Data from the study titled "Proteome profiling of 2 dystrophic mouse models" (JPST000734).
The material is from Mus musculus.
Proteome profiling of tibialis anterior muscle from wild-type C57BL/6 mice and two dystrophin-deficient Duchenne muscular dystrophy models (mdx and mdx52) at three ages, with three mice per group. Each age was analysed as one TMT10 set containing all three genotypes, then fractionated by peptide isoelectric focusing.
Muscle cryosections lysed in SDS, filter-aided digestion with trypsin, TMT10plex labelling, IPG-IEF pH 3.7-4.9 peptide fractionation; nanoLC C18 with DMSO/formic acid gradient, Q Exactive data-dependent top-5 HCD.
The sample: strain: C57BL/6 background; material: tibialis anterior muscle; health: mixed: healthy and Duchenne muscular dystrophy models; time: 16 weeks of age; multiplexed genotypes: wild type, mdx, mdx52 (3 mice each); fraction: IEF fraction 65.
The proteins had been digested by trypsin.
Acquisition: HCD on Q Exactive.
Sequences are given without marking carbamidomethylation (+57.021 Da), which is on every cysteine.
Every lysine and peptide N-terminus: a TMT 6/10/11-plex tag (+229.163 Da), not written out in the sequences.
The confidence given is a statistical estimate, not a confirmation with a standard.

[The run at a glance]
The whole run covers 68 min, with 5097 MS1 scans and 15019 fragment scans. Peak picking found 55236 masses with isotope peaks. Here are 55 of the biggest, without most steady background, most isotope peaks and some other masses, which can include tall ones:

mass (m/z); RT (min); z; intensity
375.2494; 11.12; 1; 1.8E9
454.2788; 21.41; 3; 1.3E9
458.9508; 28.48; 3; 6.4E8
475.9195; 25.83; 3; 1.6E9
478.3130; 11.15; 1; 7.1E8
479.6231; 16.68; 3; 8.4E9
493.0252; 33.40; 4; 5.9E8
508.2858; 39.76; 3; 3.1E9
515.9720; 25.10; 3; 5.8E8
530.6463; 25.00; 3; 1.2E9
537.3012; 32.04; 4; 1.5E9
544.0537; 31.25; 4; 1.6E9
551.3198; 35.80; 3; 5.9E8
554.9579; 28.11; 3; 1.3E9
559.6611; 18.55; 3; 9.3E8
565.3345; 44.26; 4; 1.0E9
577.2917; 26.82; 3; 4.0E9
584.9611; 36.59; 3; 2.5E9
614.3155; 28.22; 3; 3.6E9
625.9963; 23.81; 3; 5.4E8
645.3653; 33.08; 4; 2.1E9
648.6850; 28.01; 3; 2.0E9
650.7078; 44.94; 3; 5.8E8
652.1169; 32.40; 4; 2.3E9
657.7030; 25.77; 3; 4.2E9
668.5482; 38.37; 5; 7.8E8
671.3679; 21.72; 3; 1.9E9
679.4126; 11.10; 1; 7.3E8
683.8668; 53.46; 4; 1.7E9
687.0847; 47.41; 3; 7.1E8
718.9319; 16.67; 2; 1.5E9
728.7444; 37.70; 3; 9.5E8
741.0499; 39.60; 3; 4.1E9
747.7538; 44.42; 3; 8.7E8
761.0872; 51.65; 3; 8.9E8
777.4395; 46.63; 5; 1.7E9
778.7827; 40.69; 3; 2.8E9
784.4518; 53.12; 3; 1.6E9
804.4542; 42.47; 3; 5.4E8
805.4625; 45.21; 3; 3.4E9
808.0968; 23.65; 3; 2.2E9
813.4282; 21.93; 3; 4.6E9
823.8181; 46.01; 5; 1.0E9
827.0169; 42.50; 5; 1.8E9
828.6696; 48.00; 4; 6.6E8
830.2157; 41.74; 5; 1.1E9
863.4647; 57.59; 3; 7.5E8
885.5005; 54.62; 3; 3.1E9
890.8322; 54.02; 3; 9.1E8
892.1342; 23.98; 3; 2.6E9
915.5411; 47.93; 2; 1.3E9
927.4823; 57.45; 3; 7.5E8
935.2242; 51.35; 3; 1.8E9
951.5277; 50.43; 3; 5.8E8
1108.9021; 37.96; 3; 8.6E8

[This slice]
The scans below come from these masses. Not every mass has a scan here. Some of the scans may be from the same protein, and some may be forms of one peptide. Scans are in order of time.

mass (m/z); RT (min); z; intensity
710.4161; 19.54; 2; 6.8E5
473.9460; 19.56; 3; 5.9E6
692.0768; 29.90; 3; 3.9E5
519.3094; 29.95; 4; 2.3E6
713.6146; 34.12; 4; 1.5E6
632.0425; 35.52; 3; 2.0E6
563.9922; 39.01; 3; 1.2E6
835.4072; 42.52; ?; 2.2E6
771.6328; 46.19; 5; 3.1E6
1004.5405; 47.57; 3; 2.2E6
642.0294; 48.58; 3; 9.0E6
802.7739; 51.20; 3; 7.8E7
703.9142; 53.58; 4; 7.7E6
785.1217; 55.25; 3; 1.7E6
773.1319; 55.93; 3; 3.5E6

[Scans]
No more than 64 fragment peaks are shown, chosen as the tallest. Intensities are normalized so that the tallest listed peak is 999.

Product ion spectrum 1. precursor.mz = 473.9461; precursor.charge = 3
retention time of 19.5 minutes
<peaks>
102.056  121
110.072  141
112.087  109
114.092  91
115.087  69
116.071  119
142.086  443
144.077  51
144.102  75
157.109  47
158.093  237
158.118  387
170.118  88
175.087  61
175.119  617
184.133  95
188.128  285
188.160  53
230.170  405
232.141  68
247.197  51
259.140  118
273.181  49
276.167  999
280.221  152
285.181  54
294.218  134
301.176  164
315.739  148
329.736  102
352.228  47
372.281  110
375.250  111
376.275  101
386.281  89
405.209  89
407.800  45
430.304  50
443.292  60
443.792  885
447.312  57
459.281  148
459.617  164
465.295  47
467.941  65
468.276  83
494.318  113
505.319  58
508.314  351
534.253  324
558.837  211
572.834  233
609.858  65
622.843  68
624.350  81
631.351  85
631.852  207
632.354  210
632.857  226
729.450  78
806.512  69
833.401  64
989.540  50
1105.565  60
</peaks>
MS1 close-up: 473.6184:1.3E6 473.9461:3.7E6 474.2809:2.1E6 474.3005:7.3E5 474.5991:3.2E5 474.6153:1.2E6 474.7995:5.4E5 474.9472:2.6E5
Sequence: KALDEETR 99%
From: Myosin-11 (Myh11, O08638)
Peak assignments:
m/z 175.119: y1 +R
m/z 276.167: y2 +T
m/z 405.209: y3 +E
m/z 534.253: y4 +E
m/z 833.401: y7 +ALD
m/z 294.218: b1++ +K
m/z 329.736: b2++ +A
m/z 386.281: b3++ +L
m/z 443.792: b4++ +D
m/z 508.314: b5++ +E
m/z 572.834: b6++ +E
m/z 157.109: y1-H2O
m/z 158.093: y1-NH3
m/z 259.140: y2-NH3
m/z 467.941: precursor-H2O+++
m/z 102.056: imm(E)
m/z 112.087: imm(R-NH3)
m/z 230.170: intact tag
m/z 468.276: precursor-H2O+++ M+1

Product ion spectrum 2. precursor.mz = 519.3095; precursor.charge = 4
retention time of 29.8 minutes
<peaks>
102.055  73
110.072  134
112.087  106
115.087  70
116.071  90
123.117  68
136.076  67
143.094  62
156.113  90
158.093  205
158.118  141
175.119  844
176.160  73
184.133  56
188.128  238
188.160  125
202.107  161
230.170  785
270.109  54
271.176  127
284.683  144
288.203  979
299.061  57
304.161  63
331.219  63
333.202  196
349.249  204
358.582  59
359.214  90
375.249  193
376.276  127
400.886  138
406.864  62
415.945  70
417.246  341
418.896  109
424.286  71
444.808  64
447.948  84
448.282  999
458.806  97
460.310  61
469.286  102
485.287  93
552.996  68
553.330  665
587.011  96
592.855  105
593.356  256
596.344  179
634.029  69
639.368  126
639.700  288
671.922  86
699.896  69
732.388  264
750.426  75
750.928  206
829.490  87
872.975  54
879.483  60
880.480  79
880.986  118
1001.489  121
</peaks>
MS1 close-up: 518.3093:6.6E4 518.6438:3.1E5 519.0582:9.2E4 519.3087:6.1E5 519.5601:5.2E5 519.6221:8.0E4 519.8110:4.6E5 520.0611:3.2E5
Sequence: EKKPGDLSDELR 98%
From: Splicing factor 3B subunit 2 (Sf3b2, Q3UJB0)
Peak assignments:
m/z 175.119: y1 +R
m/z 288.203: y2 +L
m/z 417.246: y3 +E
m/z 732.388: y6 +LSD
m/z 1001.489: y9 +PGD
m/z 359.214: b1 +E
m/z 358.582: b3+++ +KK
m/z 671.922: b6++ +PGD
m/z 448.282: b6+++
m/z 829.490: b9++ +LSD
m/z 553.330: b9+++
m/z 596.344: b10+++ +E
m/z 158.093: y1-NH3
m/z 271.176: y2-NH3
m/z 331.219: a1
m/z 270.109: internal-PGD
m/z 102.055: imm(E)
m/z 112.087: imm(R-NH3)
m/z 230.170: intact tag

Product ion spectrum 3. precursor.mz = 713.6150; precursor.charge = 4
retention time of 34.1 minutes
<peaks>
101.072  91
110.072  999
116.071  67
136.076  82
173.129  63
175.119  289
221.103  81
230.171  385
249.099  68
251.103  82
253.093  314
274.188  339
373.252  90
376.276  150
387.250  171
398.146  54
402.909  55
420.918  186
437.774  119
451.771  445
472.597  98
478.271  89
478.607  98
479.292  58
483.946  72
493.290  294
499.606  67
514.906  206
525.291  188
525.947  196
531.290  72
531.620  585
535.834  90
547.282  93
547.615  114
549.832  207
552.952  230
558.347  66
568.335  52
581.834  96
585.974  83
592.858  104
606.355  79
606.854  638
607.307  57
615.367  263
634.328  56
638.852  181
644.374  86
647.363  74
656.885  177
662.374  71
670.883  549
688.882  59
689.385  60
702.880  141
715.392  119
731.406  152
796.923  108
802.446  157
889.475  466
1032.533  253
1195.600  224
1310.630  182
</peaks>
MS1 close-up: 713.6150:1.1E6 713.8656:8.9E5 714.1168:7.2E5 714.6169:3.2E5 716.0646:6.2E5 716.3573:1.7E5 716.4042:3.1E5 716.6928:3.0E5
Sequence: GKEEM(ox)LNQHDYE(me)SASLQEVR 90%
From: Alpha-actinin-3 (Actn3, O88990)
Peak assignments:
m/z 175.119: y1 +R
m/z 274.188: y2 +V
m/z 531.290: y4 +QE
m/z 644.374: y5 +L
m/z 731.406: y6 +S
m/z 802.446: y7 +A
m/z 889.475: y8 +S
m/z 1032.533: y9 +E(me)
m/z 1195.600: y10 +Y
m/z 1310.630: y11 +D
m/z 387.250: b3++ +GKE
m/z 451.771: b4++ +E
m/z 525.291: b5++ +M(ox)
m/z 581.834: b6++ +L
m/z 638.852: b7++ +N
m/z 702.880: b8++ +Q
m/z 552.952: b10+++ +HD
m/z 607.307: b11+++ +Y
m/z 253.093: internal-HD
m/z 101.072: imm(Q)
m/z 110.072: imm(H)
m/z 136.076: imm(Y)
m/z 230.171: intact tag

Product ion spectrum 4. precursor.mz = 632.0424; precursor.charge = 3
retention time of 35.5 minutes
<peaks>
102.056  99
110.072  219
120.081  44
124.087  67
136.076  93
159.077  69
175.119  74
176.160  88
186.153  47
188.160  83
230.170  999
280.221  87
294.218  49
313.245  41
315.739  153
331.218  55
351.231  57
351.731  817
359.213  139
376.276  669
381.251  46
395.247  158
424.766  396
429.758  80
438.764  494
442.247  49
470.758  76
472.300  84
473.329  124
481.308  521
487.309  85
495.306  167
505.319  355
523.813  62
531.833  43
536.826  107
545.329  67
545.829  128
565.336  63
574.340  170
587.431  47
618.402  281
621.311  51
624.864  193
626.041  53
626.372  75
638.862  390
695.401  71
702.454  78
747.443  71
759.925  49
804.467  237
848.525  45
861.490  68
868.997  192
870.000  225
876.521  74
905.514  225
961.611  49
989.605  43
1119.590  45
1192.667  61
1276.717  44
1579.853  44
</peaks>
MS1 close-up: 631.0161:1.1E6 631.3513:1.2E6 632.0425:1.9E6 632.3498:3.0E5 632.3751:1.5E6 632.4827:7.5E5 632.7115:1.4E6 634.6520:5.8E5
Sequence: KDSSITGELEK 99%
From: Myosin-11 (Myh11, O08638)
Peak assignments:
m/z 376.276: y1 +K
m/z 505.319: y2 +E
m/z 618.402: y3 +L
m/z 747.443: y4 +E
m/z 804.467: y5 +G
m/z 905.514: y6 +T
m/z 1192.667: y9 +SSI
m/z 587.431: b1 +K
m/z 294.218: b1++
m/z 702.454: b2 +D
m/z 351.731: b2++
m/z 395.247: b3++ +S
m/z 876.521: b4 +S
m/z 438.764: b4++
m/z 989.605: b5 +I
m/z 495.306: b5++
m/z 545.829: b6++ +T
m/z 574.340: b7++ +G
m/z 1276.717: b8 +E
m/z 638.862: b8++
m/z 695.401: b9++ +L
m/z 759.925: b10++ +E
m/z 487.309: y2-H2O
m/z 429.758: b4-H2O++
m/z 536.826: b6-H2O++
m/z 565.336: b7-H2O++
m/z 848.525: a4
m/z 961.611: a5
m/z 626.041: precursor-H2O+++
m/z 626.372: precursor-NH3+++
m/z 159.077: internal-TG
m/z 102.056: imm(E)
m/z 230.170: intact tag

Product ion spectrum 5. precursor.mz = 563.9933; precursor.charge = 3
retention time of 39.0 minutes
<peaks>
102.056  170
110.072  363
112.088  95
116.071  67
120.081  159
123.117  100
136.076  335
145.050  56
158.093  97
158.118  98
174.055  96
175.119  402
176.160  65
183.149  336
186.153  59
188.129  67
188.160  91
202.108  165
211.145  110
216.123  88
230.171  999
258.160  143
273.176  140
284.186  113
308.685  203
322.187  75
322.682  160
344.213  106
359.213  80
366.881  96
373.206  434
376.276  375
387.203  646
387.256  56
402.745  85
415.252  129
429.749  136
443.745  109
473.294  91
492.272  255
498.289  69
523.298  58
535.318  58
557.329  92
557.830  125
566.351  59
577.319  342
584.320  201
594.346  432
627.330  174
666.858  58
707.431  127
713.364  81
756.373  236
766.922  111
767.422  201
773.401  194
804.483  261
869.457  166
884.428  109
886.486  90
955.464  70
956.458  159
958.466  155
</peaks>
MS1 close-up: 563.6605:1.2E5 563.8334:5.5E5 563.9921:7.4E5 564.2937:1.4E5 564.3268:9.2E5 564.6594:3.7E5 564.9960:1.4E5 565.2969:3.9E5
Sequence: EREELPIW(diox)K 90%
From: Putative pre-mRNA-splicing factor ATP-dependent RNA helicase DHX32 (Dhx32, Q8BZS9)
Peak assignments:
m/z 376.276: y1 +K
m/z 594.346: y2 +W(diox)
m/z 707.431: y3 +I
m/z 804.483: y4 +P
m/z 402.745: y4++
m/z 359.213: b1 +E
m/z 258.160: b2++ +R
m/z 322.682: b3++ +E
m/z 773.401: b4 +E
m/z 387.203: b4++
m/z 886.486: b5 +L
m/z 443.745: b5++
m/z 492.272: b6++ +P
m/z 577.319: y2-NH3
m/z 498.289: b2-NH3
m/z 627.330: b3-NH3
m/z 756.373: b4-NH3
m/z 869.457: b5-NH3
m/z 102.056: imm(E)
m/z 112.088: imm(R-NH3)
m/z 230.171: intact tag

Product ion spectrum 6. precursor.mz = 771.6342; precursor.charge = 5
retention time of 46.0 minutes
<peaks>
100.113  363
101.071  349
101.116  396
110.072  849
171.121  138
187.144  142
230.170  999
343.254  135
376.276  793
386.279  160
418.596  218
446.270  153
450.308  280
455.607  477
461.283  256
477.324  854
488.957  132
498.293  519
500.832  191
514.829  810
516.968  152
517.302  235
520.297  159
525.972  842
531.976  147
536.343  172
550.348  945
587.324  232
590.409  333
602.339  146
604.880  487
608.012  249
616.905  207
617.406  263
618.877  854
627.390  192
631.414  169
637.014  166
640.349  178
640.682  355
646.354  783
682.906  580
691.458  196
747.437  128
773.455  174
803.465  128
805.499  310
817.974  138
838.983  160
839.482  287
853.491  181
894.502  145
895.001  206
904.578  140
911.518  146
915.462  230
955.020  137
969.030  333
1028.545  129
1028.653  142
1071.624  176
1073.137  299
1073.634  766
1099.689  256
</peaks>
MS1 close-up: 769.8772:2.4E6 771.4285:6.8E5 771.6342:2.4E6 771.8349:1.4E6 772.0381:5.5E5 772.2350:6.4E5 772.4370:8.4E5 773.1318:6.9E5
Sequence: KALQEAHQQ(deam)ALDDLQAEEDKVNTLTK 80%; else KALQEAHQQALDDLQ(deam)AEEDKVNTLTK 10%; else KALQEAHQQALDDLQAEEDKVNTLTK as its M+1 isotope 5%
From: Myosin-7 (Myh7, Q91Z83) (or a close relative)
Peak assignments (top candidate):
m/z 376.276: y1 +K
m/z 477.324: y2 +T
m/z 590.409: y3 +L
m/z 691.458: y4 +T
m/z 805.499: y5 +N
m/z 631.414: y7++ +KV
m/z 817.974: y10++ +EED
m/z 853.491: y11++ +A
m/z 1028.545: y23+++
m/z 386.279: b3++ +KAL
m/z 450.308: b4++ +Q
m/z 1028.653: b5 +E
m/z 514.829: b5++
m/z 1099.689: b6 +A
m/z 550.348: b6++
m/z 618.877: b7++ +H
m/z 682.906: b8++ +Q
m/z 455.607: b8+++
m/z 839.482: b11++ +Q(deam)AL
m/z 602.339: internal-EDK
m/z 101.071: imm(Q)
m/z 110.072: imm(H)
m/z 230.170: intact tag

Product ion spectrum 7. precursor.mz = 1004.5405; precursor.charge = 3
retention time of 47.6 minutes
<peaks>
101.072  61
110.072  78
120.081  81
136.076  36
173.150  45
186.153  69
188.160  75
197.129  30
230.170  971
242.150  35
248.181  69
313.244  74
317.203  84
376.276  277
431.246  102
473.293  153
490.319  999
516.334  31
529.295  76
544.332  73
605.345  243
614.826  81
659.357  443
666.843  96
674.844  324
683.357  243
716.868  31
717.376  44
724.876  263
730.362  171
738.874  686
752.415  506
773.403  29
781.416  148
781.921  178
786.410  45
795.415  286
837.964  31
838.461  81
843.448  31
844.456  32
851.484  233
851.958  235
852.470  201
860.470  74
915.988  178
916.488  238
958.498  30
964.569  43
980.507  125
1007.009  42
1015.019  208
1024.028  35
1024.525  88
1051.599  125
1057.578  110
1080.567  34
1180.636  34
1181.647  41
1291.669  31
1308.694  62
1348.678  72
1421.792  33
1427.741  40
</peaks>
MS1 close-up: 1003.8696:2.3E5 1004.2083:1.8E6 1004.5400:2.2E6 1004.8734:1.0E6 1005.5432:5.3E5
Sequence: SNIDRLEGDHQ(-nh3)LLQESLVFDNK 35%
From: Alpha-actinin-3 (Actn3, O88990), if the peptide is right
Peak assignments:
m/z 376.276: y1 +K
m/z 490.319: y2 +N
m/z 605.345: y3 +D
m/z 752.415: y4 +F
m/z 851.484: y5 +V
m/z 964.569: y6 +L
m/z 1051.599: y7 +S
m/z 1180.636: y8 +E
m/z 1308.694: y9 +Q
m/z 1421.792: y10 +L
m/z 317.203: b1 +S
m/z 431.246: b2 +N
m/z 544.332: b3 +I
m/z 659.357: b4 +D
m/z 1057.578: b7 +RLE
m/z 529.295: b7++
m/z 916.488: b14++
m/z 1024.525: b16++ +ES
m/z 473.293: y2-NH3
m/z 1291.669: y9-NH3
m/z 1348.678: b10-H2O
m/z 674.844: b10-H2O++
m/z 730.362: b11-H2O++
m/z 843.448: b13-H2O++
m/z 516.334: a3
m/z 242.150: internal-LQ
m/z 101.072: imm(Q)
m/z 110.072: imm(H)
m/z 120.081: imm(F)
m/z 230.170: intact tag
m/z 1181.647: y8 M+1

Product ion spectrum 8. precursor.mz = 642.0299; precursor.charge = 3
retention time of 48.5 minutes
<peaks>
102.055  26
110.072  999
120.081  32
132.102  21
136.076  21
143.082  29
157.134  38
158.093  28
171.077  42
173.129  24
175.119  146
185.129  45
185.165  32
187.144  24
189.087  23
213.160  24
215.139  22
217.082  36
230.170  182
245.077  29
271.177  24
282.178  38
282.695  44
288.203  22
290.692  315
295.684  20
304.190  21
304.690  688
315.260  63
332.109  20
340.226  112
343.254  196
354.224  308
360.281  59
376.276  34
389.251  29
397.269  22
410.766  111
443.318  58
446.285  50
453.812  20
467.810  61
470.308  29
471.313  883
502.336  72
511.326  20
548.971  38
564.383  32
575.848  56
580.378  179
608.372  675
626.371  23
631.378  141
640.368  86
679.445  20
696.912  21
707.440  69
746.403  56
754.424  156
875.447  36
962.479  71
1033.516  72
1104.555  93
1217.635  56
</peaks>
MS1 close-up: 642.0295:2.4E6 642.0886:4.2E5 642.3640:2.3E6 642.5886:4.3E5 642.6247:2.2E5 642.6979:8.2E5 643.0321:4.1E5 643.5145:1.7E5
Sequence: LQHVLAASEDELTLR 99%
From: Xin actin-binding repeat-containing protein 2 (Xirp2, Q4U4S6)
Peak assignments:
m/z 175.119: y1 +R
m/z 288.203: y2 +L
m/z 389.251: y3 +T
m/z 502.336: y4 +L
m/z 631.378: y5 +E
m/z 746.403: y6 +D
m/z 875.447: y7 +E
m/z 962.479: y8 +S
m/z 1033.516: y9 +A
m/z 1104.555: y10 +A
m/z 1217.635: y11 +L
m/z 343.254: b1 +L
m/z 471.313: b2 +Q
m/z 608.372: b3 +H
m/z 304.690: b3++
m/z 707.440: b4 +V
m/z 354.224: b4++
m/z 410.766: b5++ +L
m/z 446.285: b6++ +A
m/z 158.093: y1-NH3
m/z 271.177: y2-NH3
m/z 295.684: b3-H2O++
m/z 315.260: a1
m/z 443.318: a2
m/z 580.378: a3
m/z 679.445: a4
m/z 143.082: internal-AA
m/z 157.134: internal-LA-CO
m/z 185.129: internal-LA
m/z 185.165: internal-VL-CO
m/z 187.144: internal-LT-CO
m/z 189.087: internal-SE-CO
m/z 213.160: internal-VL
m/z 215.139: internal-LT
m/z 217.082: internal-SE
m/z 245.077: internal-ED
m/z 332.109: internal-SED
m/z 102.055: imm(E)
m/z 110.072: imm(H)
m/z 230.170: intact tag

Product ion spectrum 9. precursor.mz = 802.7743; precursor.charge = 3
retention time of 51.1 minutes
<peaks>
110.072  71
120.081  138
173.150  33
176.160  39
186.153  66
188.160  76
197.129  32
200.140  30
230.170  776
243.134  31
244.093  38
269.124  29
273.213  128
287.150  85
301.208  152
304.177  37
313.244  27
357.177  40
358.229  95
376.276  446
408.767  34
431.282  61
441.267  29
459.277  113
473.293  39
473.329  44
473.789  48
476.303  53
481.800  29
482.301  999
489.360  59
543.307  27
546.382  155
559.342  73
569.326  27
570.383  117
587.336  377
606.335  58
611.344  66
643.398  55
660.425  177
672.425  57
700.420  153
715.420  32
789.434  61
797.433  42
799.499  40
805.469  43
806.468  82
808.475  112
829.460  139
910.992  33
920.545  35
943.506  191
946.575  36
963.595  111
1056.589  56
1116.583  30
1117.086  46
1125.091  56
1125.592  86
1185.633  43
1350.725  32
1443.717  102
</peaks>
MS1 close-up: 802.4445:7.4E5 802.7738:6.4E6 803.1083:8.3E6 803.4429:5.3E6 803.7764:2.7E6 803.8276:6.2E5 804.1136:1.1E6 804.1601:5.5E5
Sequence: AGTQIENIEE(me)DFRNGLK 75%; else AGTQIENIEED(me)FRNGLK 15%
From: Alpha-actinin-3 (Actn3, O88990) (or a close relative)
Peak assignments (top candidate):
m/z 376.276: y1 +K
m/z 489.360: y2 +L
m/z 546.382: y3 +G
m/z 660.425: y4 +N
m/z 408.767: y5++ +R
m/z 963.595: y6 +F
m/z 482.301: y6++
m/z 611.344: y8++ +E(me)D
m/z 1350.725: y9 +E
m/z 789.434: y11++ +NI
m/z 301.208: b1 +A
m/z 358.229: b2 +G
m/z 459.277: b3 +T
m/z 587.336: b4 +Q
m/z 700.420: b5 +I
m/z 829.460: b6 +E
m/z 943.506: b7 +N
m/z 1056.589: b8 +I
m/z 1185.633: b9 +E
m/z 1443.717: b11 +E(me)D
m/z 643.398: y4-NH3
m/z 799.499: y5-NH3
m/z 946.575: y6-NH3
m/z 473.789: y6-NH3++
m/z 441.267: b3-H2O
m/z 569.326: b4-H2O
m/z 273.213: a1
m/z 431.282: a3
m/z 559.342: a4
m/z 672.425: a5
m/z 243.134: internal-IE
m/z 244.093: internal-EN
m/z 304.177: internal-FR
m/z 357.177: internal-IEN
m/z 120.081: imm(F)
m/z 230.170: intact tag

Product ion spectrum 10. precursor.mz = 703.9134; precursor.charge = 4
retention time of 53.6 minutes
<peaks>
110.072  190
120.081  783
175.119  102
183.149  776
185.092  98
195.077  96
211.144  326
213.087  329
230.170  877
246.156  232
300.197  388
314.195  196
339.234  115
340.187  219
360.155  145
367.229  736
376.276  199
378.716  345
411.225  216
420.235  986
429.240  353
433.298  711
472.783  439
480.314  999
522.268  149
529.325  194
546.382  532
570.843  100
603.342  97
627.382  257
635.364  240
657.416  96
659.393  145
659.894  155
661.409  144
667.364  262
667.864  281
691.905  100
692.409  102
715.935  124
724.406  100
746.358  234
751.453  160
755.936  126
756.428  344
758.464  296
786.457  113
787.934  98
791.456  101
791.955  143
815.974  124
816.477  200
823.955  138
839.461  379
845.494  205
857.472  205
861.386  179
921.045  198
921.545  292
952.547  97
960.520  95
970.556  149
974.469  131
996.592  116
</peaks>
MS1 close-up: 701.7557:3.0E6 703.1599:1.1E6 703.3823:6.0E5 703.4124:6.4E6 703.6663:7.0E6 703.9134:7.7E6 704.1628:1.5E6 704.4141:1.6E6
Sequence: HLFETLPIEALKDSPDIGK as its M+2 isotope 99%
From: Xin actin-binding repeat-containing protein 2 (Xirp2, Q4U4S6)
Peak assignments:
m/z 376.276: y1 +K
m/z 433.298: y2 +G
m/z 546.382: y3 +I
m/z 661.409: y4 +D
m/z 758.464: y5 +P
m/z 845.494: y6 +S
m/z 960.520: y7 +D
m/z 659.393: y8++ +K
m/z 715.935: y9++ +L
m/z 751.453: y10++ +A
m/z 815.974: y11++ +E
m/z 921.045: y13++ +PI
m/z 367.229: b1 +H
m/z 480.314: b2 +L
m/z 627.382: b3 +F
m/z 314.195: b3++
m/z 756.428: b4 +E
m/z 378.716: b4++
m/z 857.472: b5 +T
m/z 429.240: b5++
m/z 970.556: b6 +L
m/z 839.461: b5-H2O
m/z 420.235: b5-H2O++
m/z 952.547: b6-H2O
m/z 339.234: a1
m/z 183.149: internal-LP-CO
m/z 185.092: internal-SP
m/z 211.144: internal-LP
m/z 213.087: internal-PD
m/z 340.187: internal-PIE
m/z 411.225: internal-PIEA
m/z 657.416: internal-ALKD
m/z 110.072: imm(H)
m/z 120.081: imm(F)
m/z 230.170: intact tag
m/z 659.894: y8++ M+1
m/z 816.477: y11++ M+1
m/z 921.545: y13++ M+1

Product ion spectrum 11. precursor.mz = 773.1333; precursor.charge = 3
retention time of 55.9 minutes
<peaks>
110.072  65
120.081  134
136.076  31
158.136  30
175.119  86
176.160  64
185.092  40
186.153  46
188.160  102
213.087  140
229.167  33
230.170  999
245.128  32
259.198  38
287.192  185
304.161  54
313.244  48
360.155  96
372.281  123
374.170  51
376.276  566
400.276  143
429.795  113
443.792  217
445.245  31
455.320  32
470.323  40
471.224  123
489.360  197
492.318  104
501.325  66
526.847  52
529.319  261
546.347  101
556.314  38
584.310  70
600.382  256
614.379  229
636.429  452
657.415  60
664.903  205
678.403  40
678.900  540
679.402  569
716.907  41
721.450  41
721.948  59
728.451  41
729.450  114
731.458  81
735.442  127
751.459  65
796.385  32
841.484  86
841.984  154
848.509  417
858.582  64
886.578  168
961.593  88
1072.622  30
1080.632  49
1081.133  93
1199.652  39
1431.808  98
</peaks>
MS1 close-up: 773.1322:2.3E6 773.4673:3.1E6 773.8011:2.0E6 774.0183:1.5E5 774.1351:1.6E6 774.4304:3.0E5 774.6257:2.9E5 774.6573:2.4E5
Sequence: GIEKPPFELPDFIK 99%
From: Splicing factor 3B subunit 2 (Sf3b2, Q3UJB0)
Peak assignments:
m/z 376.276: y1 +K
m/z 489.360: y2 +I
m/z 636.429: y3 +F
m/z 751.459: y4 +D
m/z 848.509: y5 +P
m/z 961.593: y6 +L
m/z 1431.808: y10
m/z 287.192: b1 +G
m/z 400.276: b2 +I
m/z 529.319: b3 +E
m/z 886.578: b4 +K
m/z 443.792: b4++
m/z 492.318: b5++ +P
m/z 614.379: b7++ +PF
m/z 678.900: b8++ +E
m/z 735.442: b9++ +L
m/z 841.484: b11++ +PD
m/z 1072.622: y7-H2O
m/z 259.198: a1
m/z 372.281: a2
m/z 501.325: a3
m/z 858.582: a4
m/z 185.092: internal-PD-CO
m/z 213.087: internal-PD
m/z 245.128: internal-PF
m/z 360.155: internal-PDF
m/z 374.170: internal-PFE
m/z 455.320: internal-KP
m/z 471.224: internal-PPFE
m/z 584.310: internal-PPFEL
m/z 120.081: imm(F)
m/z 230.170: intact tag
m/z 679.402: b8++ M+1
m/z 841.984: b11++ M+1

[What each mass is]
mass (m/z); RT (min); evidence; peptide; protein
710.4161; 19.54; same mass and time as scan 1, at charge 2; KALDEETR; Myh11
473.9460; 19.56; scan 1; KALDEETR; Myh11
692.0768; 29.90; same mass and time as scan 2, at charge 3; EKKPGDLSDELR; Sf3b2
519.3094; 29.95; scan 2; EKKPGDLSDELR; Sf3b2
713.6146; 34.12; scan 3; GKEEM(ox)LNQHDYE(me)SASLQEVR; Actn3
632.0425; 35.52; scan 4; KDSSITGELEK; Myh11
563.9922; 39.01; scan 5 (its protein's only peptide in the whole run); EREELPIW(diox)K; Dhx32 (rests on one peptide)
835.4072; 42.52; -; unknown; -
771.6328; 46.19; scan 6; KALQEAHQQ(deam)ALDDLQAEEDKVNTLTK (modification uncertain); Myh7 (or a close relative)
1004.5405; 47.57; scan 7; SNIDRLEGDHQ(-nh3)LLQESLVFDNK (only a guess); Actn3, if the peptide is right
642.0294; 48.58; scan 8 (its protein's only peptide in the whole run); LQHVLAASEDELTLR; Xirp2 (rests on one peptide)
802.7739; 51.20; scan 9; AGTQIENIEE(me)DFRNGLK (site uncertain); Actn3 (or a close relative)
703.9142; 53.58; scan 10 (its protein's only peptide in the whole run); HLFETLPIEALKDSPDIGK as its M+2 isotope; Xirp2 (rests on one peptide)
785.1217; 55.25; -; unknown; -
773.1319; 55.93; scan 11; GIEKPPFELPDFIK; Sf3b2

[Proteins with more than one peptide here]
- Scans 1 and 4: 2 peptides of Myosin-11 (Myh11, O08638). These scans cover residues 206-216 and 1181-1188 of its 1972 residues.
- Scans 2 and 11: 2 peptides of Splicing factor 3B subunit 2 (Sf3b2, Q3UJB0). These scans cover residues 499-512 and 586-597 of its 878 residues.
- Scans 3 and 9: 2 peptides of Alpha-actinin-3 (Actn3, O88990). These scans cover residues 61-77 and 425-444 of its 900 residues. 1 of the peptides could also come from a close relative. Scan 7 may belong here too.
- Scans 8 and 10: 2 peptides of Xin actin-binding repeat-containing protein 2 (Xirp2, Q4U4S6). These scans cover residues 649-667 and 2383-2397 of its 3784 residues.